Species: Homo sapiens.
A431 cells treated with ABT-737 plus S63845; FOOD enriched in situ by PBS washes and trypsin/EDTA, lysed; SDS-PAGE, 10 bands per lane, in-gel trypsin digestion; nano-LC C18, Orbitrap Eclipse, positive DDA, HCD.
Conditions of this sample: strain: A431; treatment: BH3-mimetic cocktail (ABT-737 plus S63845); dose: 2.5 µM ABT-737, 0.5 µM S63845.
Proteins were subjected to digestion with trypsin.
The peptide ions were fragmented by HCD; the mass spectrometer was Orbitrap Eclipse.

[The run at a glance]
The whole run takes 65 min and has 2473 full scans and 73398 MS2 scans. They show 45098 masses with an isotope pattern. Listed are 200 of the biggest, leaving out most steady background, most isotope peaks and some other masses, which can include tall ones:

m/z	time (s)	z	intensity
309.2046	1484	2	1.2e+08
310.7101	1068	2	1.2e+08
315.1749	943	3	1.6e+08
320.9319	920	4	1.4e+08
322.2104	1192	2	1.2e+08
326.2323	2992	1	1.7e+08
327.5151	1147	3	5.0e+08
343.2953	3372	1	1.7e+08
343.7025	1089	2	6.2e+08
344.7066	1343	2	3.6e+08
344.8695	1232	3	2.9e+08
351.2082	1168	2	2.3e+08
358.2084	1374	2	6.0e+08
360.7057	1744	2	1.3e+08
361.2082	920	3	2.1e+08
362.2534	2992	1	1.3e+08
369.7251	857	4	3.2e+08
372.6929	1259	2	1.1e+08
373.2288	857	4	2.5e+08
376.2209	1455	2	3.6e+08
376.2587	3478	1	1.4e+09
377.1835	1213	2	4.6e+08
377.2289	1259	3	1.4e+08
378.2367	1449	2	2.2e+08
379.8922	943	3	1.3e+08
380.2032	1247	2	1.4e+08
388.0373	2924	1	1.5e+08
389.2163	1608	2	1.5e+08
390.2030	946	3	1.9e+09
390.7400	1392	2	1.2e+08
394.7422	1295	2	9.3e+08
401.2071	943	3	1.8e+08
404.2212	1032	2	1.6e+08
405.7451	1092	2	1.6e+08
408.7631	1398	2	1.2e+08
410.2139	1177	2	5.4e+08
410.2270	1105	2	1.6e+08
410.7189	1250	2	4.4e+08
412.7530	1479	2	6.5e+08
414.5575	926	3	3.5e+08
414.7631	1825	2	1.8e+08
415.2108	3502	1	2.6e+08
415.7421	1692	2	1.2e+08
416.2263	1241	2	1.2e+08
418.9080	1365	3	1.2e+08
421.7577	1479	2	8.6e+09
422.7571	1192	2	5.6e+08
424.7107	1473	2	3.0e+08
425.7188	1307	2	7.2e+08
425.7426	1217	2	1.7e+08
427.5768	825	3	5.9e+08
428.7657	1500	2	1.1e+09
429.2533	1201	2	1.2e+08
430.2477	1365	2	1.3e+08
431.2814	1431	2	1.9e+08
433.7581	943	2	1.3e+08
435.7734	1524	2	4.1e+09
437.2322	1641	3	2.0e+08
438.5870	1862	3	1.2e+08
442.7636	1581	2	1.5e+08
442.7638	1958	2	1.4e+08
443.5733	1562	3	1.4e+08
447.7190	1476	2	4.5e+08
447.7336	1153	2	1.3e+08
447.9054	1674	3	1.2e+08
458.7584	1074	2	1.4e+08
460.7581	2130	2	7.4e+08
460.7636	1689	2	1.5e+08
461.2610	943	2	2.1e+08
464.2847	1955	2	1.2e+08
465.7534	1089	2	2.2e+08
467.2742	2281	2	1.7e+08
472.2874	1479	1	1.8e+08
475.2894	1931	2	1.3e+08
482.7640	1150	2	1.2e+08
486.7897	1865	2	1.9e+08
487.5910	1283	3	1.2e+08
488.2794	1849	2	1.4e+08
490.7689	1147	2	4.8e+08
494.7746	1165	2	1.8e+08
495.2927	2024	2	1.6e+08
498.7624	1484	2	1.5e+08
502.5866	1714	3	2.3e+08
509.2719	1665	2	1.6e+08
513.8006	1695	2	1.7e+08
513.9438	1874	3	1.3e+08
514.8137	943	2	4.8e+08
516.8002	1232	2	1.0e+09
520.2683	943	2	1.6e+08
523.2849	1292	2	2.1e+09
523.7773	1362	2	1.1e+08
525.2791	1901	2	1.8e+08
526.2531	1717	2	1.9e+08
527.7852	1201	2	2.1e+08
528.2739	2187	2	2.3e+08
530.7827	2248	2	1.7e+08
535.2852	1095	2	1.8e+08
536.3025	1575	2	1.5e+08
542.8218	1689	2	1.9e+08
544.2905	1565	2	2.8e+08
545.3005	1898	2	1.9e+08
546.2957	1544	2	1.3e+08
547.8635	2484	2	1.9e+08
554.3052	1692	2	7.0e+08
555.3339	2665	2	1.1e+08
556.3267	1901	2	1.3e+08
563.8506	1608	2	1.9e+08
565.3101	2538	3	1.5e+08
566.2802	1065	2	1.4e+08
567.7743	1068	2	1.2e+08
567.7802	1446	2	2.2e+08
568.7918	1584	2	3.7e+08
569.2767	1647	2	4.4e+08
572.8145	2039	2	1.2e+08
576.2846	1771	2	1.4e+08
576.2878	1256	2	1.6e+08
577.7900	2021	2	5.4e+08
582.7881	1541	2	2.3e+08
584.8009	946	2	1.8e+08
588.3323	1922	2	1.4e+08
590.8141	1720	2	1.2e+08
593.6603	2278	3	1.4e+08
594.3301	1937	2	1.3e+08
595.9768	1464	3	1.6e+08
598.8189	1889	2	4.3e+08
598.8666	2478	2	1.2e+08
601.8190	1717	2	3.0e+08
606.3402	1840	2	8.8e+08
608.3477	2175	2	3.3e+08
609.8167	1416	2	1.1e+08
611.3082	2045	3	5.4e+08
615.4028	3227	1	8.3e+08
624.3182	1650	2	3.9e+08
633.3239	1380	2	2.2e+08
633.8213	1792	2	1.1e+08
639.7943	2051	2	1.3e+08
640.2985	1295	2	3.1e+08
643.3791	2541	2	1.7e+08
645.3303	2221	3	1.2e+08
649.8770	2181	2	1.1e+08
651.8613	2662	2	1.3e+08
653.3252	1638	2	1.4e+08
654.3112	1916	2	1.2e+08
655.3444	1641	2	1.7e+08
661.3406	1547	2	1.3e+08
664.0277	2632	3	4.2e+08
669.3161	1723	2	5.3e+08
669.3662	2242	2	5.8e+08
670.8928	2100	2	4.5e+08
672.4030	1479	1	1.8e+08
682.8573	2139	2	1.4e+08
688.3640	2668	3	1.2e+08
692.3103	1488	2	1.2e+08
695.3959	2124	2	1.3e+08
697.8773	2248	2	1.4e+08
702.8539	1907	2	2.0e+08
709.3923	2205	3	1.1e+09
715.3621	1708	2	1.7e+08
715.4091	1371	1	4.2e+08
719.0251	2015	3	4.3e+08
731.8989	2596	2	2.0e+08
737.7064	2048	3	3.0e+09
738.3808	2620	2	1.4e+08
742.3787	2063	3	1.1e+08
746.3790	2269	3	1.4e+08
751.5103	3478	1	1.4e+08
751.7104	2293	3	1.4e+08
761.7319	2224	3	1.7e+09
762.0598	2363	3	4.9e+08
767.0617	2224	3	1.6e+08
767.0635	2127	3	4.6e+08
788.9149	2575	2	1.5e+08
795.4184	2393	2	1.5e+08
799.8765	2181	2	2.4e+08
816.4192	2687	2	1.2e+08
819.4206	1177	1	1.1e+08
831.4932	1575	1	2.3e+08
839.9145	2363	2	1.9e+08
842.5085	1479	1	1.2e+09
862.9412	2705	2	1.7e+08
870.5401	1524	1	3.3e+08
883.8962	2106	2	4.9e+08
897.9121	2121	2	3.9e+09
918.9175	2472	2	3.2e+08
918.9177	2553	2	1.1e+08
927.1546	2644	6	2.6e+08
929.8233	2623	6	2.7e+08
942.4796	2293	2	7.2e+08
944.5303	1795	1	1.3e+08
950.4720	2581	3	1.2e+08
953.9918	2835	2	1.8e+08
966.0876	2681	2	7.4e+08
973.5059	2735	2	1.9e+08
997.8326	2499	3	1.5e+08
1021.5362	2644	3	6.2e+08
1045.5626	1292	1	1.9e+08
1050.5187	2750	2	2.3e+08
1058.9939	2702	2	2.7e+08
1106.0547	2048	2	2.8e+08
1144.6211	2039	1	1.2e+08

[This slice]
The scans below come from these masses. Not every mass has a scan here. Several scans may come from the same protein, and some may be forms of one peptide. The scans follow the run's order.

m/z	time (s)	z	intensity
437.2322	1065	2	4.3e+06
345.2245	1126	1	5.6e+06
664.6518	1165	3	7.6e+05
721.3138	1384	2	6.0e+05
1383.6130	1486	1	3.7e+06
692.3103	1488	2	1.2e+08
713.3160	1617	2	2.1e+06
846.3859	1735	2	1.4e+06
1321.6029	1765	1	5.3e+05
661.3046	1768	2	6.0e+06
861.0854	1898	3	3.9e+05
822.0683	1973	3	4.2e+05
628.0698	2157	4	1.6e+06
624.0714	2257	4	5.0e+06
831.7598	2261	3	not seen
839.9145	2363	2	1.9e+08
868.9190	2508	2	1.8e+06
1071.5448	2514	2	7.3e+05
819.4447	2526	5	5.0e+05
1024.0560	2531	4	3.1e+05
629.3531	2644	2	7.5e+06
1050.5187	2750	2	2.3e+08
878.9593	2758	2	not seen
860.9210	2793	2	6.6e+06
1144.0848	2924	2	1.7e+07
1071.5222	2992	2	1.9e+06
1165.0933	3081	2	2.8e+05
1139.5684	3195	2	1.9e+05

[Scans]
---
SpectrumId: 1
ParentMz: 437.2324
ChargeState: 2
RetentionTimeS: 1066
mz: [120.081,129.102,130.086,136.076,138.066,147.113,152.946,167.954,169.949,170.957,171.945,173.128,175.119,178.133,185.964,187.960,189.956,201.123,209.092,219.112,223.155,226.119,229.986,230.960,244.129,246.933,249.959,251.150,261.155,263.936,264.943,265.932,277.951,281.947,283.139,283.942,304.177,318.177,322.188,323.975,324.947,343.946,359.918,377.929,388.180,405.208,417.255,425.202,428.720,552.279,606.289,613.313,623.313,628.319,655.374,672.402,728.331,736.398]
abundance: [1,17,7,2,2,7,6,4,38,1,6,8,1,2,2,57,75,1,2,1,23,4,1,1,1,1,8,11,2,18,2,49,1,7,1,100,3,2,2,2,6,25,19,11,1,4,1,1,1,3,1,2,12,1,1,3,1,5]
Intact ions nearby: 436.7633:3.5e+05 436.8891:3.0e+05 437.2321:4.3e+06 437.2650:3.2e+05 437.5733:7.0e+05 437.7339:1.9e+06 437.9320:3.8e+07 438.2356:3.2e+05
Proposed sequence: HIAFSGNK (prob. 99%)
Protein: Large ribosomal subunit protein uL13m (MRPL13, Q9BYD1)
Identified fragments: 147.113 is y1 | 261.155 is y2 | 318.177 is y3 | 405.208 is y4 | 552.279 is y5 | 623.313 is y6 | 736.398 is y7 | 251.150 is b2 | 322.188 is b3 | 613.313 is b6 | 129.102 is y1-H2O | 130.086 is y1-NH3 | 244.129 is y2-NH3 | 388.180 is y4-NH3 | 606.289 is y6-NH3 | 304.177 is b3-H2O | 223.155 is a2 | 428.720 is precursor-NH3++ | 120.081 is immonium F

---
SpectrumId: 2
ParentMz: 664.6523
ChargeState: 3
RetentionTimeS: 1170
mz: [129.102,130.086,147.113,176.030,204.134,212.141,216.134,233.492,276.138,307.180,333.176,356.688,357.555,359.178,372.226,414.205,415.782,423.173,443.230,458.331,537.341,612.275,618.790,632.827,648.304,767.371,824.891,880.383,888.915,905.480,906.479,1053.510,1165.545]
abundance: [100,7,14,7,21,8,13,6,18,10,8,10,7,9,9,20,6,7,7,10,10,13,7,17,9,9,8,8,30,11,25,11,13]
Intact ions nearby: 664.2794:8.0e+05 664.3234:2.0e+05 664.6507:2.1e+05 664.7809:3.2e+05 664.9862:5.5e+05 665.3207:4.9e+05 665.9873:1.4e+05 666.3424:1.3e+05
Proposed sequence: SKENPRN(+0.98)FSDNQLQEGK (prob. 75%); SKENPRNFSDN(+0.98)QLQEGK (prob. 5%)
Protein: Transgelin-2 (TAGLN2, P37802)
Identified fragments, taking the likeliest candidate: 147.113 is y1 | 204.134 is y2 | 333.176 is y3 | 1165.545 is y10 | 767.371 is y13++ | 888.915 is y15++ | 216.134 is b2 | 356.688 is b6++ | 414.205 is b7++ | 129.102 is y1-H2O | 130.086 is y1-NH3 | 443.230 is y4-H2O | 880.383 is y15-NH3++

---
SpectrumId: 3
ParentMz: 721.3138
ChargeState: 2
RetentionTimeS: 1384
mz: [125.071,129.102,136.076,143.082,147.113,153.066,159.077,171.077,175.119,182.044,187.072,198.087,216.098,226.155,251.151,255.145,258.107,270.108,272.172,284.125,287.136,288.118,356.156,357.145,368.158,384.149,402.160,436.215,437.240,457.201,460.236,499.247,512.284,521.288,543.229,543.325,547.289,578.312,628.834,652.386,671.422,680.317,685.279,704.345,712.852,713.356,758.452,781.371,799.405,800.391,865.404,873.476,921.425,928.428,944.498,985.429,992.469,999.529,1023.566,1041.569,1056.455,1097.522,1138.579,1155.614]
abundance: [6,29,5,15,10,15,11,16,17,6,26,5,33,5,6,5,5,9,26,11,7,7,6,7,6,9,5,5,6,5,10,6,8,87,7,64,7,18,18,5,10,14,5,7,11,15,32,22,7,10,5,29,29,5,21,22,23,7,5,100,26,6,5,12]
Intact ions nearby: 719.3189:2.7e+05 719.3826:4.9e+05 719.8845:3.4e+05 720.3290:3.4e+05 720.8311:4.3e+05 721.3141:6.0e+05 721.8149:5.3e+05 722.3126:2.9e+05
Proposed sequence: (+42.01)-GASQAGM(+15.99)TGYGMPR (prob. 80%)
Protein: Transgelin-2 (TAGLN2, P37802) (or a close relative), if the peptide is right
Identified fragments: 175.119 is y1 | 272.172 is y2 | 460.236 is y4 | 680.317 is y6 | 781.371 is y7 | 985.429 is y9 | 1056.455 is y10 | 171.077 is b2 | 258.107 is b3 | 457.201 is b5 | 255.145 is y2-NH3 | 921.425 is y9-CH4SO | 992.469 is y10-CH4SO | 153.066 is b2-H2O | 368.158 is b4-H2O | 143.082 is a2 | 287.136 is internal ASQ | 136.076 is immonium Y

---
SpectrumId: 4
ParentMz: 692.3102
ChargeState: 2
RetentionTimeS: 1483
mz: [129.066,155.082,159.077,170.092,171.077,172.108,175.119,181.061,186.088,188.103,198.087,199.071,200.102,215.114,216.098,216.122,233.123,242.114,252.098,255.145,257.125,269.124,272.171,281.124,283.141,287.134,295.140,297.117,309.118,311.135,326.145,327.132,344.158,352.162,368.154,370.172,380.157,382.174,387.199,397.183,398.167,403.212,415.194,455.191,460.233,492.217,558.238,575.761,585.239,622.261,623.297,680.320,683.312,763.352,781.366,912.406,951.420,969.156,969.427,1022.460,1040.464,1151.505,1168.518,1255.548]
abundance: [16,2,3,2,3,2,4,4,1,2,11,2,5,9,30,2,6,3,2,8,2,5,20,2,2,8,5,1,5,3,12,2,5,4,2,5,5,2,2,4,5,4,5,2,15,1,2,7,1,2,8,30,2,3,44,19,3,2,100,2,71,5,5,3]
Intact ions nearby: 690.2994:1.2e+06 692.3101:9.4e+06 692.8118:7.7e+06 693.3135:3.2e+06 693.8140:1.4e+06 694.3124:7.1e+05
Proposed sequence: GASQAGMTGYGMPR (prob. 99%)
Protein: Transgelin-2 (TAGLN2, P37802) (or a close relative)
Identified fragments: 175.119 is y1 | 272.171 is y2 | 403.212 is y3 | 460.233 is y4 | 623.297 is y5 | 680.320 is y6 | 781.366 is y7 | 912.406 is y8 | 969.427 is y9 | 1040.464 is y10 | 1168.518 is y11 | 1255.548 is y12 | 129.066 is b2 | 216.098 is b3 | 344.158 is b4 | 415.194 is b5 | 255.145 is y2-NH3 | 763.352 is y7-H2O | 951.420 is y9-H2O | 1022.460 is y10-H2O | 1151.505 is y11-NH3 | 575.761 is y11-H2O++ | 198.087 is b3-H2O | 326.145 is b4-H2O | 327.132 is b4-NH3 | 397.183 is b5-H2O | 398.167 is b5-NH3 | 455.191 is b6-NH3 | 585.239 is b7-H2O | 188.103 is a3 | 387.199 is a5 | 159.077 is internal AS | 172.108 is internal QA-CO | 200.102 is internal QA | 257.125 is internal QAG | 269.124 is internal ASQ-H2O | 287.134 is internal ASQ

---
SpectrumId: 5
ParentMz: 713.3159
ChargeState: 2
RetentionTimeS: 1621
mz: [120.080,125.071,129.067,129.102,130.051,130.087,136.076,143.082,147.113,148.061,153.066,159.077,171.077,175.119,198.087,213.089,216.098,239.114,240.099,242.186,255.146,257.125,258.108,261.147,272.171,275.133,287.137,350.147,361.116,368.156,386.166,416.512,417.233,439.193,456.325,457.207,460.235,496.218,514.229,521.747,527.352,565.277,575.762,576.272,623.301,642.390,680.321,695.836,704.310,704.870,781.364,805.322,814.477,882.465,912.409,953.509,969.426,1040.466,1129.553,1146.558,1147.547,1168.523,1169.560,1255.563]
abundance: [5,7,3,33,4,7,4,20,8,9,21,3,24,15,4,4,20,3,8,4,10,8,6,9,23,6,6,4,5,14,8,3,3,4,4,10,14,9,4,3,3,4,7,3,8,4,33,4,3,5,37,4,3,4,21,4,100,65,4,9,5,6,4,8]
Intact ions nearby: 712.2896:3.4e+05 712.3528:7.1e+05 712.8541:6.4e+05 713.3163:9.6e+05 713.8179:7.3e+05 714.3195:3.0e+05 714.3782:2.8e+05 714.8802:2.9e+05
Compared with scan 4, the neutral mass is about 42.01 Da heavier. Shared peaks include that scan's y5, y6, y7, y8, y9, y10, y11 and y12. Moved by the same mass: that scan's b2 to 171.077, b3 to 258.108, b4 to 386.166, b5 to 457.207.
Proposed sequence: (+42.01)-GASQAGMTGYGMPR (prob. 80%)
Protein: Transgelin-2 (TAGLN2, P37802) (or a close relative), if the peptide is right
Identified fragments: 175.119 is y1 | 272.171 is y2 | 460.235 is y4 | 623.301 is y5 | 680.321 is y6 | 781.364 is y7 | 912.409 is y8 | 969.426 is y9 | 1040.466 is y10 | 1168.523 is y11 | 1255.563 is y12 | 171.077 is b2 | 258.108 is b3 | 386.166 is b4 | 457.207 is b5 | 514.229 is b6 | 255.146 is y2-NH3 | 575.762 is y11-H2O++ | 153.066 is b2-H2O | 240.099 is b3-H2O | 368.156 is b4-H2O | 439.193 is b5-H2O | 496.218 is b6-H2O | 143.082 is a2 | 704.310 is precursor-H2O++ | 129.067 is internal AG | 159.077 is internal AS | 198.087 is internal SQ-H2O | 216.098 is internal SQ | 257.125 is internal QAG | 287.137 is internal ASQ | 136.076 is immonium Y

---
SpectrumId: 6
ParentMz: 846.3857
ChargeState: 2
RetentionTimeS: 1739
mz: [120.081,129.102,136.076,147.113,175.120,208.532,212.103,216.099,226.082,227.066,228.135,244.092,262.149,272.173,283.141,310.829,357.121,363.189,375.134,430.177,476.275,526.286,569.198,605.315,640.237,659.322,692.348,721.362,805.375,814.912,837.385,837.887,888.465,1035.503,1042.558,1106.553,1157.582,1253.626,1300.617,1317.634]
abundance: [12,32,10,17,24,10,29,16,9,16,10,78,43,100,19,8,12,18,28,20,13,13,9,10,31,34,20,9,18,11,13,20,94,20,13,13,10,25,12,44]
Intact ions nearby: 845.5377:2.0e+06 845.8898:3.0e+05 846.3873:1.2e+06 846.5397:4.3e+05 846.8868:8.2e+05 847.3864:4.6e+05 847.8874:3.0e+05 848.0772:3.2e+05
Proposed sequence: QDMPNAM(+15.99)PVSELTDK (prob. 99%)
Protein: ADP-ribosylation factor 5 (ARF5, P84085)
Identified fragments: 147.113 is y1 | 363.189 is y3 | 476.275 is y4 | 605.315 is y5 | 692.348 is y6 | 888.465 is y8 | 1035.503 is y9 | 1106.553 is y10 | 1317.634 is y12 | 659.322 is y12++ | 244.092 is b2 | 375.134 is b3 | 129.102 is y1-H2O | 1300.617 is y12-NH3 | 226.082 is b2-H2O | 227.066 is b2-NH3 | 357.121 is b3-H2O | 569.198 is b5-NH3 | 640.237 is b6-NH3 | 216.099 is a2 | 837.385 is precursor-H2O++ | 212.103 is internal PN | 283.141 is internal PNA | 430.177 is internal PNAM(+15.99) | 526.286 is internal PVSEL | 837.887 is precursor-H2O++ isotope

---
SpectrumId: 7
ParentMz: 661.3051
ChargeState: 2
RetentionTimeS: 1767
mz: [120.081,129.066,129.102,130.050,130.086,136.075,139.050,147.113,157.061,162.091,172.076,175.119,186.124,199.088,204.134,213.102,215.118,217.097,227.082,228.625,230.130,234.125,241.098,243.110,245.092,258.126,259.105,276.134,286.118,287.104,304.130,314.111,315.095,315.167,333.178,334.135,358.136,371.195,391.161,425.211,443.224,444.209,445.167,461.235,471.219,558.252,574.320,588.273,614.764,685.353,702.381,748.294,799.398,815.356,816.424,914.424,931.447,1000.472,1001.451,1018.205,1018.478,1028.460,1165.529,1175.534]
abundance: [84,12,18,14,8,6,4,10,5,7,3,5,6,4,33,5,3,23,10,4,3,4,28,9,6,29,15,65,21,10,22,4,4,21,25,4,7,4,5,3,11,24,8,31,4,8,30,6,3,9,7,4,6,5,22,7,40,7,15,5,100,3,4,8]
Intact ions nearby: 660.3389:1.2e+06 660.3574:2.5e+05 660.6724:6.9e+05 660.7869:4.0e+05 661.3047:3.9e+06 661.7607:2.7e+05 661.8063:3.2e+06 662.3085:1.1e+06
Proposed sequence: (+42.01)-NFSDNQLQEGK (prob. 85%)
Protein: Transgelin-2 (TAGLN2, P37802)
Identified fragments: 147.113 is y1 | 204.134 is y2 | 333.178 is y3 | 461.235 is y4 | 574.320 is y5 | 702.381 is y6 | 816.424 is y7 | 931.447 is y8 | 1018.478 is y9 | 157.061 is b1 | 304.130 is b2 | 391.161 is b3 | 748.294 is b6 | 129.102 is y1-H2O | 130.086 is y1-NH3 | 186.124 is y2-H2O | 315.167 is y3-H2O | 443.224 is y4-H2O | 444.209 is y4-NH3 | 685.353 is y6-NH3 | 799.398 is y7-NH3 | 914.424 is y8-NH3 | 1000.472 is y9-H2O | 1001.451 is y9-NH3 | 286.118 is b2-H2O | 287.104 is b2-NH3 | 129.066 is a1 | 276.134 is a2 | 243.110 is internal NQ | 358.136 is internal DNQ | 371.195 is internal LQE | 445.167 is internal SDNQ | 471.219 is internal DNQL | 120.081 is immonium F

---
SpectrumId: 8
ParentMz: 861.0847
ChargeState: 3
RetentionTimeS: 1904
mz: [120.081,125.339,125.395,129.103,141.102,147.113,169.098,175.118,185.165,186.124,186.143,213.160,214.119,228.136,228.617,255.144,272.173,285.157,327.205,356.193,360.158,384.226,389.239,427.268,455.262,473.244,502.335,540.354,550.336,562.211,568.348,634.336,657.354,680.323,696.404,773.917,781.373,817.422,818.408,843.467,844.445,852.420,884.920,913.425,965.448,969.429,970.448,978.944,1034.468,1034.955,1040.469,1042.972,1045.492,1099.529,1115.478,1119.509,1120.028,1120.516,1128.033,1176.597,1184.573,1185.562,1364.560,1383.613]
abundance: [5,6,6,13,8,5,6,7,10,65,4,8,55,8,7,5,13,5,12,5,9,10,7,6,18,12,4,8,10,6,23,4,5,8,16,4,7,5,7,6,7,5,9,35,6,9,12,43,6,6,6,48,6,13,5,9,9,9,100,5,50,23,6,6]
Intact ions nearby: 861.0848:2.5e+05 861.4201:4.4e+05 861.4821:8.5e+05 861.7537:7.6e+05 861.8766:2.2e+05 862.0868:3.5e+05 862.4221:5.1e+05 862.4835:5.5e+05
Against scan 4, the neutral mass is about 1197.63 Da heavier. Shared peaks include scan 4's y1, y2, y6, y7, y9 and y10.
Proposed sequence: NVIGLQMGTNR(+14.02)GASQAGMTGYGMPR (prob. 85%)
Protein: Transgelin-2 (TAGLN2, P37802)
Identified fragments: 175.118 is y1 | 272.173 is y2 | 680.323 is y6 | 781.373 is y7 | 969.429 is y9 | 1040.469 is y10 | 1383.613 is y14 | 884.920 is y17++ | 913.425 is y18++ | 978.944 is y19++ | 1042.972 is y20++ | 1099.529 is y21++ | 1128.033 is y22++ | 1184.573 is y23++ | 214.119 is b2 | 327.205 is b3 | 384.226 is b4 | 255.144 is y2-NH3 | 970.448 is y19-NH3++ | 1034.468 is y20-NH3++ | 1119.509 is y22-NH3++ | 186.124 is a2 | 185.165 is internal VI-CO | 213.160 is internal VI

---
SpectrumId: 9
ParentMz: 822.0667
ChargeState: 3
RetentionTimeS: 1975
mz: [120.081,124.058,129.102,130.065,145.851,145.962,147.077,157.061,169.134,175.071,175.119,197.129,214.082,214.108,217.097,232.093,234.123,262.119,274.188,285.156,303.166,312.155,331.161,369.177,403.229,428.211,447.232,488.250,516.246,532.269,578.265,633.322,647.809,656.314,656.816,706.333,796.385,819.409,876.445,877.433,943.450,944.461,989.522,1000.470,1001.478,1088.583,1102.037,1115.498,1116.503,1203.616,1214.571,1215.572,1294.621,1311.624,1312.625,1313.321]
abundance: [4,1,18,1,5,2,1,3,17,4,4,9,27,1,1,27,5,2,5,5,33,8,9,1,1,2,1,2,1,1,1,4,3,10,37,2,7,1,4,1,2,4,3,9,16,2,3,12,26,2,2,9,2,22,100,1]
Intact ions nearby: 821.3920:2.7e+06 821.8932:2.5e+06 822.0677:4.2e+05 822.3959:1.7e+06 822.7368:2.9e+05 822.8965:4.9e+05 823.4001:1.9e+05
Proposed sequence: NFSDNQLQEGKN(+0.98)VIGLQMGTNR (prob. 85%)
Protein: Transgelin-2 (TAGLN2, P37802)
Identified fragments: 175.119 is y1 | 447.232 is y4 | 578.265 is y5 | 706.333 is y6 | 819.409 is y7 | 876.445 is y8 | 989.522 is y9 | 1088.583 is y10 | 1203.616 is y11 | 1102.037 is y20++ | 262.119 is b2 | 1000.470 is b18-H2O++ | 234.123 is a2 | 120.081 is immonium F

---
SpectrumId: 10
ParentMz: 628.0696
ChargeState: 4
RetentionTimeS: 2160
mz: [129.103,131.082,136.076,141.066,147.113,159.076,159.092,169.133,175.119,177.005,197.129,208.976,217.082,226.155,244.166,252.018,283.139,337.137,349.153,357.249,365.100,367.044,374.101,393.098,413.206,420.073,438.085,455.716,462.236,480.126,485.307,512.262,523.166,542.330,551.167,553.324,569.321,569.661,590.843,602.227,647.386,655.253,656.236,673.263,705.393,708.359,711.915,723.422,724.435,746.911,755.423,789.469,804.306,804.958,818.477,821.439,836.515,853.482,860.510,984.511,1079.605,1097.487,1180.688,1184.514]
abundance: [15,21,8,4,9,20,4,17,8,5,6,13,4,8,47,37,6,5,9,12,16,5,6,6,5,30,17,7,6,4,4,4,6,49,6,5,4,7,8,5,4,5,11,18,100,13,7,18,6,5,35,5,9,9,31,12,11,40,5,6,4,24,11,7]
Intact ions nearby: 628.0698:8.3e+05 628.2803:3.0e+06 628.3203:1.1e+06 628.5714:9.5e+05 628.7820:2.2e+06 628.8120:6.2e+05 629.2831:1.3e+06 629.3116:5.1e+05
Proposed sequence: QDM(+15.99)PNAMPVSELTDKLGLQHLR (prob. 99%)
Protein: ADP-ribosylation factor 5 (ARF5, P84085)
Identified fragments: 175.119 is y1 | 553.324 is y4 | 723.422 is y6 | 836.515 is y7 | 1180.688 is y10 | 590.843 is y10++ | 647.386 is y11++ | 711.915 is y12++ | 755.423 is y13++ | 804.958 is y14++ | 853.482 is y15++ | 569.321 is y15+++ | 602.227 is b5 | 673.263 is b6 | 804.306 is b7 | 746.911 is y13-NH3++ | 374.101 is b3-NH3 | 655.253 is b6-H2O | 656.236 is b6-NH3 | 283.139 is internal PNA | 413.206 is internal PVSE

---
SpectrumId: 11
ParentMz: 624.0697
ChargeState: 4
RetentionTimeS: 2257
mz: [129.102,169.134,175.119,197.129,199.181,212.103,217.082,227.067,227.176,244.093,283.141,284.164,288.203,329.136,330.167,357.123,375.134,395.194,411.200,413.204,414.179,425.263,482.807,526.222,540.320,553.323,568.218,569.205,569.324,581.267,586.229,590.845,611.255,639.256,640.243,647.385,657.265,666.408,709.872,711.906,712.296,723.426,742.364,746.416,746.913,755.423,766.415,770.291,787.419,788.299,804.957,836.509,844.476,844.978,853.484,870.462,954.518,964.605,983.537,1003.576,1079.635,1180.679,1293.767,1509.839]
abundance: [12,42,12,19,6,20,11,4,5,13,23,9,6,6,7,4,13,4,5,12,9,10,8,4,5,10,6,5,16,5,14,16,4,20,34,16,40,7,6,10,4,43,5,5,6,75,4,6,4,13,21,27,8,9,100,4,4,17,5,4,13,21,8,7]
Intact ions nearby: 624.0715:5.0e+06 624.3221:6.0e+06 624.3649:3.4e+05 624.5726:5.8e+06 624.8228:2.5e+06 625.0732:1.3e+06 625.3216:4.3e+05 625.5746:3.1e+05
Relative to scan 10, this peptide measures about 16.00 Da lighter. The peaks in common include that scan's y10, y10++, y11++, y12++, y13++, y14++, y15++ and y15+++. Shifted by that mass: that scan's b5 to 586.229, b6 to 657.265.
Proposed sequence: QDMPNAMPVSELTDKLGLQHLR (prob. 99%)
Protein: ADP-ribosylation factor 5 (ARF5, P84085)
Identified fragments: 175.119 is y1 | 288.203 is y2 | 425.263 is y3 | 553.323 is y4 | 666.408 is y5 | 723.426 is y6 | 836.509 is y7 | 964.605 is y8 | 482.807 is y8++ | 1079.635 is y9 | 540.320 is y9++ | 1180.679 is y10 | 590.845 is y10++ | 1293.767 is y11 | 647.385 is y11++ | 711.906 is y12++ | 1509.839 is y13 | 755.423 is y13++ | 804.957 is y14++ | 853.484 is y15++ | 569.324 is y15+++ | 954.518 is y17++ | 244.093 is b2 | 375.134 is b3 | 586.229 is b5 | 657.265 is b6 | 746.416 is y13-H2O++ | 746.913 is y13-NH3++ | 844.476 is y15-H2O++ | 227.067 is b2-NH3 | 357.123 is b3-H2O | 568.218 is b5-H2O | 569.205 is b5-NH3 | 639.256 is b6-H2O | 640.243 is b6-NH3 | 770.291 is b7-H2O | 169.134 is internal PV-CO | 197.129 is internal PV | 212.103 is internal PN | 217.082 is internal SE | 283.141 is internal PNA | 330.167 is internal SEL | 413.204 is internal PVSE | 414.179 is internal MPNA | 844.978 is y15-H2O++ isotope

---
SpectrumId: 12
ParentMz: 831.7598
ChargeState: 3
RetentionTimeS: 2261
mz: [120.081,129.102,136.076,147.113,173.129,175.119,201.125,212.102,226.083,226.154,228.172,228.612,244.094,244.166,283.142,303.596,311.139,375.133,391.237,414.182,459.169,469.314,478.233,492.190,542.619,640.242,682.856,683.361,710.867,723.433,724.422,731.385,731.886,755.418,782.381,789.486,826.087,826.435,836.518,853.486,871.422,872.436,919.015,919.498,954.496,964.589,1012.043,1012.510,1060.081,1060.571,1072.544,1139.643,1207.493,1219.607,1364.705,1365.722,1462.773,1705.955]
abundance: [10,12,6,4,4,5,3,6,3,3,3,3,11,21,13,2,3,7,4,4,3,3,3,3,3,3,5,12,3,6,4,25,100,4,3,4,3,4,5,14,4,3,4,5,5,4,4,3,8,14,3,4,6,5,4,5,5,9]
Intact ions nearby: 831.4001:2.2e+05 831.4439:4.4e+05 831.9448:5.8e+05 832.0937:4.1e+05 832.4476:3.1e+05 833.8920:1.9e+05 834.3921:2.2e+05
The same neutral mass as scan 11, in a different charge state and at about the same time. The peaks in common include that scan's b2, b3, y1, y6, y7, y8, y13++ and y15++.
Proposed sequence: QDMPNAMPVSELTDKLGLQHLR (prob. 90%)
Protein: ADP-ribosylation factor 5 (ARF5, P84085)
Identified fragments: 175.119 is y1 | 723.433 is y6 | 836.518 is y7 | 964.589 is y8 | 755.418 is y13++ | 1705.955 is y15 | 853.486 is y15++ | 919.015 is y16++ | 1060.081 is y19++ | 244.094 is b2 | 375.133 is b3 | 226.083 is b2-H2O | 640.242 is b6-NH3 | 826.087 is precursor-NH3+++

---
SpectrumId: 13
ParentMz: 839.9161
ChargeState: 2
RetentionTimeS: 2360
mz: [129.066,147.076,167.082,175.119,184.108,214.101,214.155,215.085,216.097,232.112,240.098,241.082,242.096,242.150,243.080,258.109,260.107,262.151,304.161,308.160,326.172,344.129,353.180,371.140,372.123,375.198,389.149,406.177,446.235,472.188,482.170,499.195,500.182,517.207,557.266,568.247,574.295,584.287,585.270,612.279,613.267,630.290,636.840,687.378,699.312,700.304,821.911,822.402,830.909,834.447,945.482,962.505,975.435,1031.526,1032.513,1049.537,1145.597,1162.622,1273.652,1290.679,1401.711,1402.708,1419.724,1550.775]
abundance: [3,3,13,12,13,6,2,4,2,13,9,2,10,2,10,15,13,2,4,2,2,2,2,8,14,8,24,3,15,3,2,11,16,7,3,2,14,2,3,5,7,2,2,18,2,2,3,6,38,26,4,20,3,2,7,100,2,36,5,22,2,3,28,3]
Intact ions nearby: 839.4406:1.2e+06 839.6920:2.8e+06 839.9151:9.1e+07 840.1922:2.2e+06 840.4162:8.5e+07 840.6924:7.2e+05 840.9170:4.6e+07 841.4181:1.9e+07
Proposed sequence: QMEQISQFLQAAER (prob. 99%)
Protein: Transgelin-2 (TAGLN2, P37802)
Identified fragments: 175.119 is y1 | 304.161 is y2 | 375.198 is y3 | 446.235 is y4 | 574.295 is y5 | 687.378 is y6 | 834.447 is y7 | 962.505 is y8 | 1049.537 is y9 | 1162.622 is y10 | 1290.679 is y11 | 1419.724 is y12 | 1550.775 is y13 | 260.107 is b2 | 389.149 is b3 | 517.207 is b4 | 630.290 is b5 | 557.266 is y5-NH3 | 945.482 is y8-NH3 | 1031.526 is y9-H2O | 1032.513 is y9-NH3 | 1145.597 is y10-NH3 | 1273.652 is y11-NH3 | 636.840 is y11-H2O++ | 1401.711 is y12-H2O | 1402.708 is y12-NH3 | 242.096 is b2-H2O | 243.080 is b2-NH3 | 371.140 is b3-H2O | 372.123 is b3-NH3 | 499.195 is b4-H2O | 500.182 is b4-NH3 | 612.279 is b5-H2O | 613.267 is b5-NH3 | 699.312 is b6-H2O | 700.304 is b6-NH3 | 232.112 is a2 | 830.909 is precursor-H2O++ | 214.155 is internal QI-CO | 216.097 is internal SQ | 240.098 is internal EQ-H2O | 242.150 is internal QI | 258.109 is internal EQ

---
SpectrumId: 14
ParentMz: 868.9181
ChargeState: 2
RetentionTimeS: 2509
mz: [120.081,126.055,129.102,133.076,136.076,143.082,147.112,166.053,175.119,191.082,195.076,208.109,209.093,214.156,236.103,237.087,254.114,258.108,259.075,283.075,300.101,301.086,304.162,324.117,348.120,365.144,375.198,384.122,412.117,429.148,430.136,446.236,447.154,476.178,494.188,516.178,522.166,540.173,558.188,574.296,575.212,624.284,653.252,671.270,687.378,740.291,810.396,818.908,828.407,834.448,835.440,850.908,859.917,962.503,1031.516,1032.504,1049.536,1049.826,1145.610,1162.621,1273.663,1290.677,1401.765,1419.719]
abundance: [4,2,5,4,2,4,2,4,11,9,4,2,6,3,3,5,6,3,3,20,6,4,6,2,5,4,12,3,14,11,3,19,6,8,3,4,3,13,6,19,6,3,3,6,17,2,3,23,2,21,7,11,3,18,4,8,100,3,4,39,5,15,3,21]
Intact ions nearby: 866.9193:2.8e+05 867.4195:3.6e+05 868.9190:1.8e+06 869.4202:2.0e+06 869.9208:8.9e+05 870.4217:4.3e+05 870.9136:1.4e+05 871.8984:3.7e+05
Compared with scan 13, the neutral mass is about 58.00 Da heavier. Shared peaks include scan 13's y5, y6, y7, y8, y9, y10, y11 and y12. Moved by the same mass: scan 13's b3 to 447.154, b4 to 575.212.
Proposed sequence: (+42.01)-QM(+15.99)EQISQFLQAAER (prob. 60%)
Protein: Transgelin-2 (TAGLN2, P37802), if the peptide is right
Identified fragments: 175.119 is y1 | 304.162 is y2 | 375.198 is y3 | 446.236 is y4 | 574.296 is y5 | 687.378 is y6 | 834.448 is y7 | 962.503 is y8 | 1049.536 is y9 | 1162.621 is y10 | 1290.677 is y11 | 1419.719 is y12 | 447.154 is b3 | 575.212 is b4 | 1031.516 is y9-H2O | 1032.504 is y9-NH3 | 1273.663 is y11-NH3 | 254.114 is b2-CH4SO | 300.101 is b2-H2O | 301.086 is b2-NH3 | 429.148 is b3-H2O | 558.188 is b4-NH3 | 671.270 is b5-NH3 | 143.082 is a1 | 859.917 is precursor-H2O++ | 258.108 is internal EQ | 120.081 is immonium F

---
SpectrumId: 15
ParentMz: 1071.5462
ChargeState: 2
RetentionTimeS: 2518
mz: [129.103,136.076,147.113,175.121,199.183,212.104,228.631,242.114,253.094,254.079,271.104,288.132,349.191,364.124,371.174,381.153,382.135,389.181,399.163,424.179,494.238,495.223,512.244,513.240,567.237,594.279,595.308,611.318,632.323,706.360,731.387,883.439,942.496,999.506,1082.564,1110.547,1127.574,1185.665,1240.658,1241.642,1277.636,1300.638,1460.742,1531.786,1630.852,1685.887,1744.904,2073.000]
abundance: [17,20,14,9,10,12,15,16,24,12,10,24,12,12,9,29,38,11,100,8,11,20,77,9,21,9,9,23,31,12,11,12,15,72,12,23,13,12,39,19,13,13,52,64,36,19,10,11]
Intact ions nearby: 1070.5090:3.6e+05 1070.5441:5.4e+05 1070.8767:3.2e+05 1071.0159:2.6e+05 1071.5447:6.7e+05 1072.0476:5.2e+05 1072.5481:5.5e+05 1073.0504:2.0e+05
Proposed sequence: no reliable match

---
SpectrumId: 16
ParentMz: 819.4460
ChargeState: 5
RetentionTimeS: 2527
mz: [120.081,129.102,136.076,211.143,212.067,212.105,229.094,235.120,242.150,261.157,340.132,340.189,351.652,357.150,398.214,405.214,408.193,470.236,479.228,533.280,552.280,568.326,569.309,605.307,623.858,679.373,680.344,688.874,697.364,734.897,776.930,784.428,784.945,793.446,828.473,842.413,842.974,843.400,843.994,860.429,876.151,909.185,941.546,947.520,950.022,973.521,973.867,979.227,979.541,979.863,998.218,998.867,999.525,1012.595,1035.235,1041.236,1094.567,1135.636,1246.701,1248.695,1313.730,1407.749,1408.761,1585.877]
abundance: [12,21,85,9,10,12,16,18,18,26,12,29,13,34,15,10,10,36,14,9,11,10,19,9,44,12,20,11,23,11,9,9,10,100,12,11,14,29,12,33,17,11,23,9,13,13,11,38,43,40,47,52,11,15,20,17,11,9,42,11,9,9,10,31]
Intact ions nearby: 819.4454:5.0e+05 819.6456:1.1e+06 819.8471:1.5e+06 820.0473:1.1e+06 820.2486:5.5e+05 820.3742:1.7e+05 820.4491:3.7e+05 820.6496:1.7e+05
Proposed sequence: NNQLVAGYLQGPNVNLEEKIDVVPIEPHALFLGIHGGK (prob. 90%)
Protein: Interleukin-1 receptor antagonist protein (IL1RN, P18510)
Identified fragments: 261.157 is y3 | 398.214 is y4 | 568.326 is y6 | 828.473 is y8 | 941.546 is y9 | 1012.595 is y10 | 1246.701 is y12 | 623.858 is y12++ | 1585.877 is y15 | 793.446 is y15++ | 842.974 is y16++ | 950.022 is y18++ | 998.218 is y28+++ | 229.094 is b2 | 357.150 is b3 | 470.236 is b4 | 569.309 is b5 | 697.364 is b7 | 860.429 is b8 | 973.521 is b9 | 129.102 is y1-H2O | 679.373 is y13-H2O++ | 784.428 is y15-H2O++ | 784.945 is y15-NH3++ | 212.067 is b2-NH3 | 552.280 is b5-NH3 | 680.344 is b7-NH3 | 842.413 is b8-H2O | 843.400 is b8-NH3 | 211.143 is internal PI | 212.105 is internal PN | 235.120 is internal PH | 242.150 is internal QL | 340.189 is internal PIE | 405.214 is internal YLQ | 120.081 is immonium F | 136.076 is immonium Y

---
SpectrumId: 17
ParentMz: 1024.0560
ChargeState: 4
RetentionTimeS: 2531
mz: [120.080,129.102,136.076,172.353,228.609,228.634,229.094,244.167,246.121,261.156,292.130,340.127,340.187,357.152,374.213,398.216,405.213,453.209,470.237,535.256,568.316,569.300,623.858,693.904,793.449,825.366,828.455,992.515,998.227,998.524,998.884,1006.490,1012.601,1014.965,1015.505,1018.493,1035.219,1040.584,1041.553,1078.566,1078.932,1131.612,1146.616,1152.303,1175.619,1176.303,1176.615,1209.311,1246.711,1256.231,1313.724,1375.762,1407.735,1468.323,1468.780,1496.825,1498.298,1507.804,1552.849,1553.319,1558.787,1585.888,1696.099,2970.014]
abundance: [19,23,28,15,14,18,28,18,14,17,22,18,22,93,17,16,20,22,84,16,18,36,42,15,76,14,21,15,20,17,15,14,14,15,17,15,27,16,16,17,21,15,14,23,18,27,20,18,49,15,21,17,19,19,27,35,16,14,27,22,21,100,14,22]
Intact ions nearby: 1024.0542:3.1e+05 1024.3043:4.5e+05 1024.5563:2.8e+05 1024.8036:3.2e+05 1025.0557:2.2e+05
The same neutral mass as scan 16, at another charge and at about the same time. Shared peaks include scan 16's y4, y6, y10, y12, y12++, y15, y15++ and y28+++.
Proposed sequence: NNQLVAGYLQGPNVNLEEKIDVVPIEPHALFLGIHGGK (prob. 90%)
Protein: Interleukin-1 receptor antagonist protein (IL1RN, P18510)
Identified fragments: 261.156 is y3 | 398.216 is y4 | 568.316 is y6 | 1012.601 is y10 | 1246.711 is y12 | 623.858 is y12++ | 1375.762 is y13 | 1585.888 is y15 | 793.449 is y15++ | 1468.323 is y27++ | 1496.825 is y28++ | 998.227 is y28+++ | 1175.619 is y33+++ | 229.094 is b2 | 357.152 is b3 | 470.237 is b4 | 569.300 is b5 | 1468.780 is b14 | 1041.553 is b19++ | 129.102 is y1-H2O | 340.127 is b3-NH3 | 453.209 is b4-NH3 | 292.130 is internal AGY | 340.187 is internal PIE | 405.213 is internal YLQ | 120.080 is immonium F | 136.076 is immonium Y

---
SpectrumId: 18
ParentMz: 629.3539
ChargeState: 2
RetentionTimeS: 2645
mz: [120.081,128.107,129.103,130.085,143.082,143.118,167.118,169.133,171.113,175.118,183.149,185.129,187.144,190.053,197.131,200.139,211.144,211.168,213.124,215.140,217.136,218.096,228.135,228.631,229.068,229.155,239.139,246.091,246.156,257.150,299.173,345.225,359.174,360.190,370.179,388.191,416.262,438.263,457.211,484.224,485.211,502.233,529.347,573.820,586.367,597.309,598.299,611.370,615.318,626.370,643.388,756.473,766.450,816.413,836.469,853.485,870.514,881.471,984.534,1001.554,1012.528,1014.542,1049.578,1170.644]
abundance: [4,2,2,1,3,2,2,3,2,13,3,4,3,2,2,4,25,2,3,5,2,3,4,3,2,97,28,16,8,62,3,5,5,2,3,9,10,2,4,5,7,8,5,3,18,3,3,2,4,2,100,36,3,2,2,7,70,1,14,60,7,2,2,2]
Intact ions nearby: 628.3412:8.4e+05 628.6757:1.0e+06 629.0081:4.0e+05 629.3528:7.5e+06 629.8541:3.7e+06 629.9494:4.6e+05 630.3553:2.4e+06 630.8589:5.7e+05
Proposed sequence: (+42.01)-TLMNLGGLAVAR (prob. 45%)
Protein: Transgelin-2 (TAGLN2, P37802), if the peptide is right
Identified fragments: 175.118 is y1 | 246.156 is y2 | 345.225 is y3 | 416.262 is y4 | 529.347 is y5 | 586.367 is y6 | 643.388 is y7 | 756.473 is y8 | 870.514 is y9 | 1001.554 is y10 | 257.150 is b2 | 388.191 is b3 | 502.233 is b4 | 615.318 is b5 | 853.485 is y9-NH3 | 984.534 is y10-NH3 | 239.139 is b2-H2O | 370.179 is b3-H2O | 484.224 is b4-H2O | 485.211 is b4-NH3 | 597.309 is b5-H2O | 229.155 is a2 | 143.118 is internal LG-CO | 171.113 is internal LG | 185.129 is internal LA | 200.139 is internal NL-CO | 218.096 is internal MN-CO | 228.135 is internal NL | 246.091 is internal MN | 299.173 is internal GGLA | 359.174 is internal LMN

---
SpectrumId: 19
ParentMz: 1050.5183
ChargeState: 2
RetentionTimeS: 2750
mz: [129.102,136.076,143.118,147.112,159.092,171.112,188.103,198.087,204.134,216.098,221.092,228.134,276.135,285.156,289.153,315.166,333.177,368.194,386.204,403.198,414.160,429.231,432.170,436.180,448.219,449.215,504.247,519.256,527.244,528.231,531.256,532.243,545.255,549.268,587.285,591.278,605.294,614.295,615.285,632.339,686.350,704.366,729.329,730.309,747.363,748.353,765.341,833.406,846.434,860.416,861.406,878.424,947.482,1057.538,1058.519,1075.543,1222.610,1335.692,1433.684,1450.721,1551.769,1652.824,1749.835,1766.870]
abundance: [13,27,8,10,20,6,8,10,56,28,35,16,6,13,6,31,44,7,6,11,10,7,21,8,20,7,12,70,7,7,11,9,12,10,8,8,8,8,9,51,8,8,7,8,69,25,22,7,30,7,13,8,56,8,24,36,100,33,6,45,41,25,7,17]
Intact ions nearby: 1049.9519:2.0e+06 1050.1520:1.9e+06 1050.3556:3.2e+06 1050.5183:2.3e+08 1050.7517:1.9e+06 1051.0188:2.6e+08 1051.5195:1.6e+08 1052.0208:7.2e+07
Proposed sequence: YGINTTDIFQTVDLWEGK (prob. 99%)
Protein: Transgelin-2 (TAGLN2, P37802)
Identified fragments: 147.112 is y1 | 204.134 is y2 | 333.177 is y3 | 519.256 is y4 | 632.339 is y5 | 747.363 is y6 | 846.434 is y7 | 947.482 is y8 | 1075.543 is y9 | 1222.610 is y10 | 1335.692 is y11 | 1450.721 is y12 | 1551.769 is y13 | 1652.824 is y14 | 1766.870 is y15 | 221.092 is b2 | 448.219 is b4 | 549.268 is b5 | 765.341 is b7 | 878.424 is b8 | 129.102 is y1-H2O | 315.166 is y3-H2O | 1057.538 is y9-H2O | 1058.519 is y9-NH3 | 1433.684 is y12-NH3 | 531.256 is b5-H2O | 532.243 is b5-NH3 | 860.416 is b8-H2O | 861.406 is b8-NH3 | 1749.835 is b15-H2O | 143.118 is internal GI-CO | 171.112 is internal GI | 188.103 is internal NT-CO | 198.087 is internal NT-H2O | 216.098 is internal NT | 228.134 is internal IN | 276.135 is internal FQ | 285.156 is internal GIN | 386.204 is internal GINT | 432.170 is internal NTTD | 504.247 is internal DIFQ | 136.076 is immonium Y | 159.092 is immonium W

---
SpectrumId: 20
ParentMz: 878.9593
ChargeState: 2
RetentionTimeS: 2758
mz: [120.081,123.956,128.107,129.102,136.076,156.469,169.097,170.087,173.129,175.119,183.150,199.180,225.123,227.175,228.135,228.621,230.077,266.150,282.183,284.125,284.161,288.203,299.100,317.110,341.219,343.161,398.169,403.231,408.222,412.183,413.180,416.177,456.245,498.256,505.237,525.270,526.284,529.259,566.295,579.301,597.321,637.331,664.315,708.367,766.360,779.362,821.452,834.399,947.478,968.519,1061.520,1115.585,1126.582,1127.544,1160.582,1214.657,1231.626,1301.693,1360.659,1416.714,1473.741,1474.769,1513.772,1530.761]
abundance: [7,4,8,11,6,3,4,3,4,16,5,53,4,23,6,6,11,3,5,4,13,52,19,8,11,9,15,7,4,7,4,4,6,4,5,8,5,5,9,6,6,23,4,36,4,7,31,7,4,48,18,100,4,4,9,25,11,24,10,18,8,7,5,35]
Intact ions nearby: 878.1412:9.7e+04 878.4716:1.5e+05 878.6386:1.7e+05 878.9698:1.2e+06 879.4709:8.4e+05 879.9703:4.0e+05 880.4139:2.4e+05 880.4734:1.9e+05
Proposed sequence: LINDSVFFLAAYDLR (prob. 90%)
Protein: Tubulin-specific chaperone C (TBCC, Q15814)
Identified fragments: 175.119 is y1 | 288.203 is y2 | 403.231 is y3 | 566.295 is y4 | 637.331 is y5 | 708.367 is y6 | 821.452 is y7 | 968.519 is y8 | 1115.585 is y9 | 1214.657 is y10 | 1301.693 is y11 | 1416.714 is y12 | 1530.761 is y13 | 227.175 is b2 | 341.219 is b3 | 456.245 is b4 | 525.270 is b5-H2O | 199.180 is a2 | 228.135 is internal IN | 230.077 is internal ND | 299.100 is internal NDS-H2O | 317.110 is internal NDS | 343.161 is internal IND | 416.177 is internal NDSV | 120.081 is immonium F | 136.076 is immonium Y

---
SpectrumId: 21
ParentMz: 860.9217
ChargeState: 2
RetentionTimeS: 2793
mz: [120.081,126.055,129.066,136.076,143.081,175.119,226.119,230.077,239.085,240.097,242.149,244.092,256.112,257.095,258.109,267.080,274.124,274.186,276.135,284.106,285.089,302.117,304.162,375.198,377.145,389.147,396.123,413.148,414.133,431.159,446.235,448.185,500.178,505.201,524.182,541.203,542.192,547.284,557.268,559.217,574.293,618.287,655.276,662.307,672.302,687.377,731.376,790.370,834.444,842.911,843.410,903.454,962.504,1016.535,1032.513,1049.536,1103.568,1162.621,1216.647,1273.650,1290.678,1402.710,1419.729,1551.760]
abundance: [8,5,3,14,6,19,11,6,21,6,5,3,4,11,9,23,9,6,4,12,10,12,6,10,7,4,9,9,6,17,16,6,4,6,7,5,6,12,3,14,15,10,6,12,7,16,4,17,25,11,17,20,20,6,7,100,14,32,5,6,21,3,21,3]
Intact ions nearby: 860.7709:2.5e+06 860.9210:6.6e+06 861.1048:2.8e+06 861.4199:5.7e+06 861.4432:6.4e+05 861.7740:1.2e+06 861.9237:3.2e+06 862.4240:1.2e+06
Proposed sequence: (+42.01)-QMEQISQFLQAAER (prob. 35%)
Protein: Transgelin-2 (TAGLN2, P37802), if the peptide is right
Identified fragments: 175.119 is y1 | 304.162 is y2 | 375.198 is y3 | 446.235 is y4 | 574.293 is y5 | 687.377 is y6 | 834.444 is y7 | 962.504 is y8 | 1049.536 is y9 | 1162.621 is y10 | 1290.678 is y11 | 1419.729 is y12 | 302.117 is b2 | 431.159 is b3 | 559.217 is b4 | 672.302 is b5 | 557.268 is y5-NH3 | 1032.513 is y9-NH3 | 1273.650 is y11-NH3 | 284.106 is b2-H2O | 285.089 is b2-NH3 | 413.148 is b3-H2O | 414.133 is b3-NH3 | 541.203 is b4-H2O | 542.192 is b4-NH3 | 655.276 is b5-NH3 | 143.081 is a1 | 274.124 is a2 | 240.097 is internal EQ-H2O | 242.149 is internal QI | 258.109 is internal EQ | 276.135 is internal QF | 389.147 is internal MEQ | 120.081 is immonium F

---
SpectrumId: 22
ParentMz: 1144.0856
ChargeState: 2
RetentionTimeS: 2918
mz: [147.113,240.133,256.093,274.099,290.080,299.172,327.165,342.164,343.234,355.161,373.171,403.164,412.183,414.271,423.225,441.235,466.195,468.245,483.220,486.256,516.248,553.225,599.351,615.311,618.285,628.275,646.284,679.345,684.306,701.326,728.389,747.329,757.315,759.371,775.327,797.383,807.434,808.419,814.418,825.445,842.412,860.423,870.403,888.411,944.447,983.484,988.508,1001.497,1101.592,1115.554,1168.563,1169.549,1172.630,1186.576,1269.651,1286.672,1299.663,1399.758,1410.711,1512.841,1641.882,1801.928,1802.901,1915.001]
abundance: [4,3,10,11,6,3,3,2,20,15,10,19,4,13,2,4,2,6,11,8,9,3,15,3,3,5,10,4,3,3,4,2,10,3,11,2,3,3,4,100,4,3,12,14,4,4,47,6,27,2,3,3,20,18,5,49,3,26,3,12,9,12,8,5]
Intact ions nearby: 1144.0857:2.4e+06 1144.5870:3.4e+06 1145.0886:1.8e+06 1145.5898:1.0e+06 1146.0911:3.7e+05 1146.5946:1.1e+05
Proposed sequence: DGTVLC(+57.02)ELINALYPEGQAPVK (prob. 99%)
Protein: Transgelin-2 (TAGLN2, P37802)
Identified fragments: 147.113 is y1 | 343.234 is y3 | 414.271 is y4 | 599.351 is y6 | 728.389 is y7 | 825.445 is y8 | 988.508 is y9 | 1101.592 is y10 | 1172.630 is y11 | 1286.672 is y12 | 1399.758 is y13 | 1512.841 is y14 | 1641.882 is y15 | 1801.928 is y16 | 1915.001 is y17 | 373.171 is b4 | 486.256 is b5 | 646.284 is b6 | 775.327 is b7 | 888.411 is b8 | 1001.497 is b9 | 1186.576 is b11 | 1299.663 is b12 | 807.434 is y8-H2O | 808.419 is y8-NH3 | 1269.651 is y12-NH3 | 256.093 is b3-H2O | 355.161 is b4-H2O | 468.245 is b5-H2O | 628.275 is b6-H2O | 757.315 is b7-H2O | 870.403 is b8-H2O | 983.484 is b9-H2O | 1168.563 is b11-H2O | 1169.549 is b11-NH3 | 747.329 is a7 | 860.423 is a8 | 290.080 is internal C(+57.02)E | 299.172 is internal INA | 403.164 is internal LC(+57.02)E | 412.183 is internal PEGQ | 483.220 is internal PEGQA | 516.248 is internal LC(+57.02)EL

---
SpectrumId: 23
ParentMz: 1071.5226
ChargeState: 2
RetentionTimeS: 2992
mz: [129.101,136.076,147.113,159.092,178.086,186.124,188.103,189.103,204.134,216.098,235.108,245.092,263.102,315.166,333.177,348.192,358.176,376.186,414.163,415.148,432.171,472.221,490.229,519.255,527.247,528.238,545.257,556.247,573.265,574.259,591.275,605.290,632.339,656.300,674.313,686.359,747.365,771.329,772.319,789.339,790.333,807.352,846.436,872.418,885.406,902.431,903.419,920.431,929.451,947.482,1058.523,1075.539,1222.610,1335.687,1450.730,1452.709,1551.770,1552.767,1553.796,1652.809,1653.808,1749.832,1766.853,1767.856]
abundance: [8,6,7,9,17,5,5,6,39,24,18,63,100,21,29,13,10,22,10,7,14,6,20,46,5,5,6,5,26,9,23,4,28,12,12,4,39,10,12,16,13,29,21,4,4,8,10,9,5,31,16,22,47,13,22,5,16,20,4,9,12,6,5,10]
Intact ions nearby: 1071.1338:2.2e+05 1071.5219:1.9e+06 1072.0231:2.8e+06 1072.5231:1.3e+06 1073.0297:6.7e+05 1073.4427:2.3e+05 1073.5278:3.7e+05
Proposed sequence: (+42.01)-YGINTTDIFQTVDLWEGK (prob. 50%)
Protein: Transgelin-2 (TAGLN2, P37802), if the peptide is right
Identified fragments: 147.113 is y1 | 204.134 is y2 | 333.177 is y3 | 519.255 is y4 | 632.339 is y5 | 747.365 is y6 | 846.436 is y7 | 947.482 is y8 | 1075.539 is y9 | 1222.610 is y10 | 1335.687 is y11 | 1450.730 is y12 | 1551.770 is y13 | 1652.809 is y14 | 1766.853 is y15 | 263.102 is b2 | 376.186 is b3 | 490.229 is b4 | 591.275 is b5 | 807.352 is b7 | 920.431 is b8 | 129.101 is y1-H2O | 186.124 is y2-H2O | 315.166 is y3-H2O | 1058.523 is y9-NH3 | 1749.832 is y15-NH3 | 245.092 is b2-H2O | 358.176 is b3-H2O | 472.221 is b4-H2O | 573.265 is b5-H2O | 674.313 is b6-H2O | 789.339 is b7-H2O | 902.431 is b8-H2O | 178.086 is a1 | 235.108 is a2 | 348.192 is a3 | 188.103 is internal NT-CO | 216.098 is internal NT | 432.171 is internal NTTD | 136.076 is immonium Y | 159.092 is immonium W | 1552.767 is y13 isotope | 1653.808 is y14 isotope | 1767.856 is y15 isotope

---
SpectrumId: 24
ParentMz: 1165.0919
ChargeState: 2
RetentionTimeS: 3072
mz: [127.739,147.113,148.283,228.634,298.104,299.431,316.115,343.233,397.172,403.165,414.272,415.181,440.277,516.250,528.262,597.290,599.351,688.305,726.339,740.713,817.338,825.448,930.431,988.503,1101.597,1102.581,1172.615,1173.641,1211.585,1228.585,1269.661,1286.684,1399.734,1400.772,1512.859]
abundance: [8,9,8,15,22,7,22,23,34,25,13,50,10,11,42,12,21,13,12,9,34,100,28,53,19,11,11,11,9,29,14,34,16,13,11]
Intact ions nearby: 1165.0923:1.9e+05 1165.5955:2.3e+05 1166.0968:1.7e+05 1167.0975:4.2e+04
Against scan 22, the neutral mass is about 42.01 Da heavier. Recurring here: scan 22's y6, y8, y9, y10, y11, y12, y13 and y14. Shifted by that mass: that scan's b4 to 415.181, b5 to 528.262, b6 to 688.305, b7 to 817.338, b8 to 930.431.
Proposed sequence: (+42.01)-DGTVLC(+57.02)ELINALYPEGQAPVK (prob. 90%)
Protein: Transgelin-2 (TAGLN2, P37802)
Identified fragments: 147.113 is y1 | 343.233 is y3 | 414.272 is y4 | 599.351 is y6 | 825.448 is y8 | 988.503 is y9 | 1101.597 is y10 | 1172.615 is y11 | 1286.684 is y12 | 1399.734 is y13 | 1512.859 is y14 | 316.115 is b3 | 415.181 is b4 | 528.262 is b5 | 688.305 is b6 | 817.338 is b7 | 930.431 is b8 | 1228.585 is b11 | 1269.661 is y12-NH3 | 298.104 is b3-H2O | 397.172 is b4-H2O | 1211.585 is b11-NH3 | 403.165 is internal LC(+57.02)E | 516.250 is internal LC(+57.02)EL

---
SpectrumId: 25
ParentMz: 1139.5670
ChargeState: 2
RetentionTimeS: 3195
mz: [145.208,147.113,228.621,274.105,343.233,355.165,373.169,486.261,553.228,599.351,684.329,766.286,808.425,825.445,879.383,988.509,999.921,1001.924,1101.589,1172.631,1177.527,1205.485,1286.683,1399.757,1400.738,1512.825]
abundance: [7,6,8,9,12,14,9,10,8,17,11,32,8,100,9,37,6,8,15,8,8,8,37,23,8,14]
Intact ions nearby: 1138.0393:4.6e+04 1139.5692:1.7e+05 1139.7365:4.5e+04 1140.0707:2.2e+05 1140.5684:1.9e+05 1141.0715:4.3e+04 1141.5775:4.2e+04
Relative to scan 22, this peptide measures about 9.04 Da lighter. Shared peaks include scan 22's y6, y8, y9, y10, y11, y12, y13 and y14. Moved by the same mass: scan 22's b7 to 766.286, b8 to 879.383, b11 to 1177.527.
Proposed sequence: DGTVLC(+47.98)ELINALYPEGQAPVK (prob. 85%)
Protein: Transgelin-2 (TAGLN2, P37802)
Identified fragments: 147.113 is y1 | 343.233 is y3 | 599.351 is y6 | 825.445 is y8 | 988.509 is y9 | 1101.589 is y10 | 1172.631 is y11 | 1286.683 is y12 | 1399.757 is y13 | 1512.825 is y14 | 274.105 is b3 | 373.169 is b4 | 486.261 is b5 | 766.286 is b7 | 879.383 is b8 | 1177.527 is b11 | 808.425 is y8-NH3 | 355.165 is b4-H2O

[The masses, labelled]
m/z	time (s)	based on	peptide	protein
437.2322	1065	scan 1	HIAFSGNK	MRPL13
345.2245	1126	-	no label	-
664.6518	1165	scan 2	SKENPRN(+0.98)FSDNQLQEGK (site uncertain)	TAGLN2
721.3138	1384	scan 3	(+42.01)-GASQAGM(+15.99)TGYGMPR (uncertain)	TAGLN2 (or a close relative), if the peptide is right
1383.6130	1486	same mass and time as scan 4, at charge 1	GASQAGMTGYGMPR	TAGLN2 (or a close relative)
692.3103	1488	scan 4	GASQAGMTGYGMPR	TAGLN2 (or a close relative)
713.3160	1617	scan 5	(+42.01)-GASQAGMTGYGMPR (uncertain)	TAGLN2 (or a close relative), if the peptide is right
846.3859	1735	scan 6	QDMPNAM(+15.99)PVSELTDK	ARF5
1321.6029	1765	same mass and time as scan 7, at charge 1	(+42.01)-NFSDNQLQEGK	TAGLN2
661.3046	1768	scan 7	(+42.01)-NFSDNQLQEGK	TAGLN2
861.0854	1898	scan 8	NVIGLQMGTNR(+14.02)GASQAGMTGYGMPR	TAGLN2
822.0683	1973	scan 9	NFSDNQLQEGKN(+0.98)VIGLQMGTNR	TAGLN2
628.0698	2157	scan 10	QDM(+15.99)PNAMPVSELTDKLGLQHLR	ARF5
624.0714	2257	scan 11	QDMPNAMPVSELTDKLGLQHLR	ARF5
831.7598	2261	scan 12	QDMPNAMPVSELTDKLGLQHLR	ARF5
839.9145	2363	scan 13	QMEQISQFLQAAER	TAGLN2
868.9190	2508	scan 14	(+42.01)-QM(+15.99)EQISQFLQAAER (uncertain)	TAGLN2, if the peptide is right
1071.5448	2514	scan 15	no label	-
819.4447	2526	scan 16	NNQLVAGYLQGPNVNLEEKIDVVPIEPHALFLGIHGGK	IL1RN
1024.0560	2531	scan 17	NNQLVAGYLQGPNVNLEEKIDVVPIEPHALFLGIHGGK	IL1RN
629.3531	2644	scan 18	(+42.01)-TLMNLGGLAVAR (only a guess)	TAGLN2, if the peptide is right
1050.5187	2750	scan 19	YGINTTDIFQTVDLWEGK	TAGLN2
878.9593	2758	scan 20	LINDSVFFLAAYDLR	TBCC
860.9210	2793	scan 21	(+42.01)-QMEQISQFLQAAER (only a guess)	TAGLN2, if the peptide is right
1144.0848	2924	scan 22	DGTVLC(+57.02)ELINALYPEGQAPVK	TAGLN2
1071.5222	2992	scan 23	(+42.01)-YGINTTDIFQTVDLWEGK (only a guess)	TAGLN2, if the peptide is right
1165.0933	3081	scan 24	(+42.01)-DGTVLC(+57.02)ELINALYPEGQAPVK	TAGLN2
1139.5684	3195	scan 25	DGTVLC(+47.98)ELINALYPEGQAPVK	TAGLN2

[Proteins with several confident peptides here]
- Scans 2, 4, 7, 8, 9, 13, 19, 22, 24 and 25: 8 peptides of Transgelin-2 (TAGLN2, P37802). These scans cover residues 58-78, 89-120 and 155-196 of its 199 residues. 1 of the peptides could also come from a close relative. Scans 3, 5, 14, 18, 21 and 23 may belong here too.
- Scans 6, 10, 11 and 12: 2 peptides of ADP-ribosylation factor 5 (ARF5, P84085). These scans cover residues 128-149 of its 180 residues.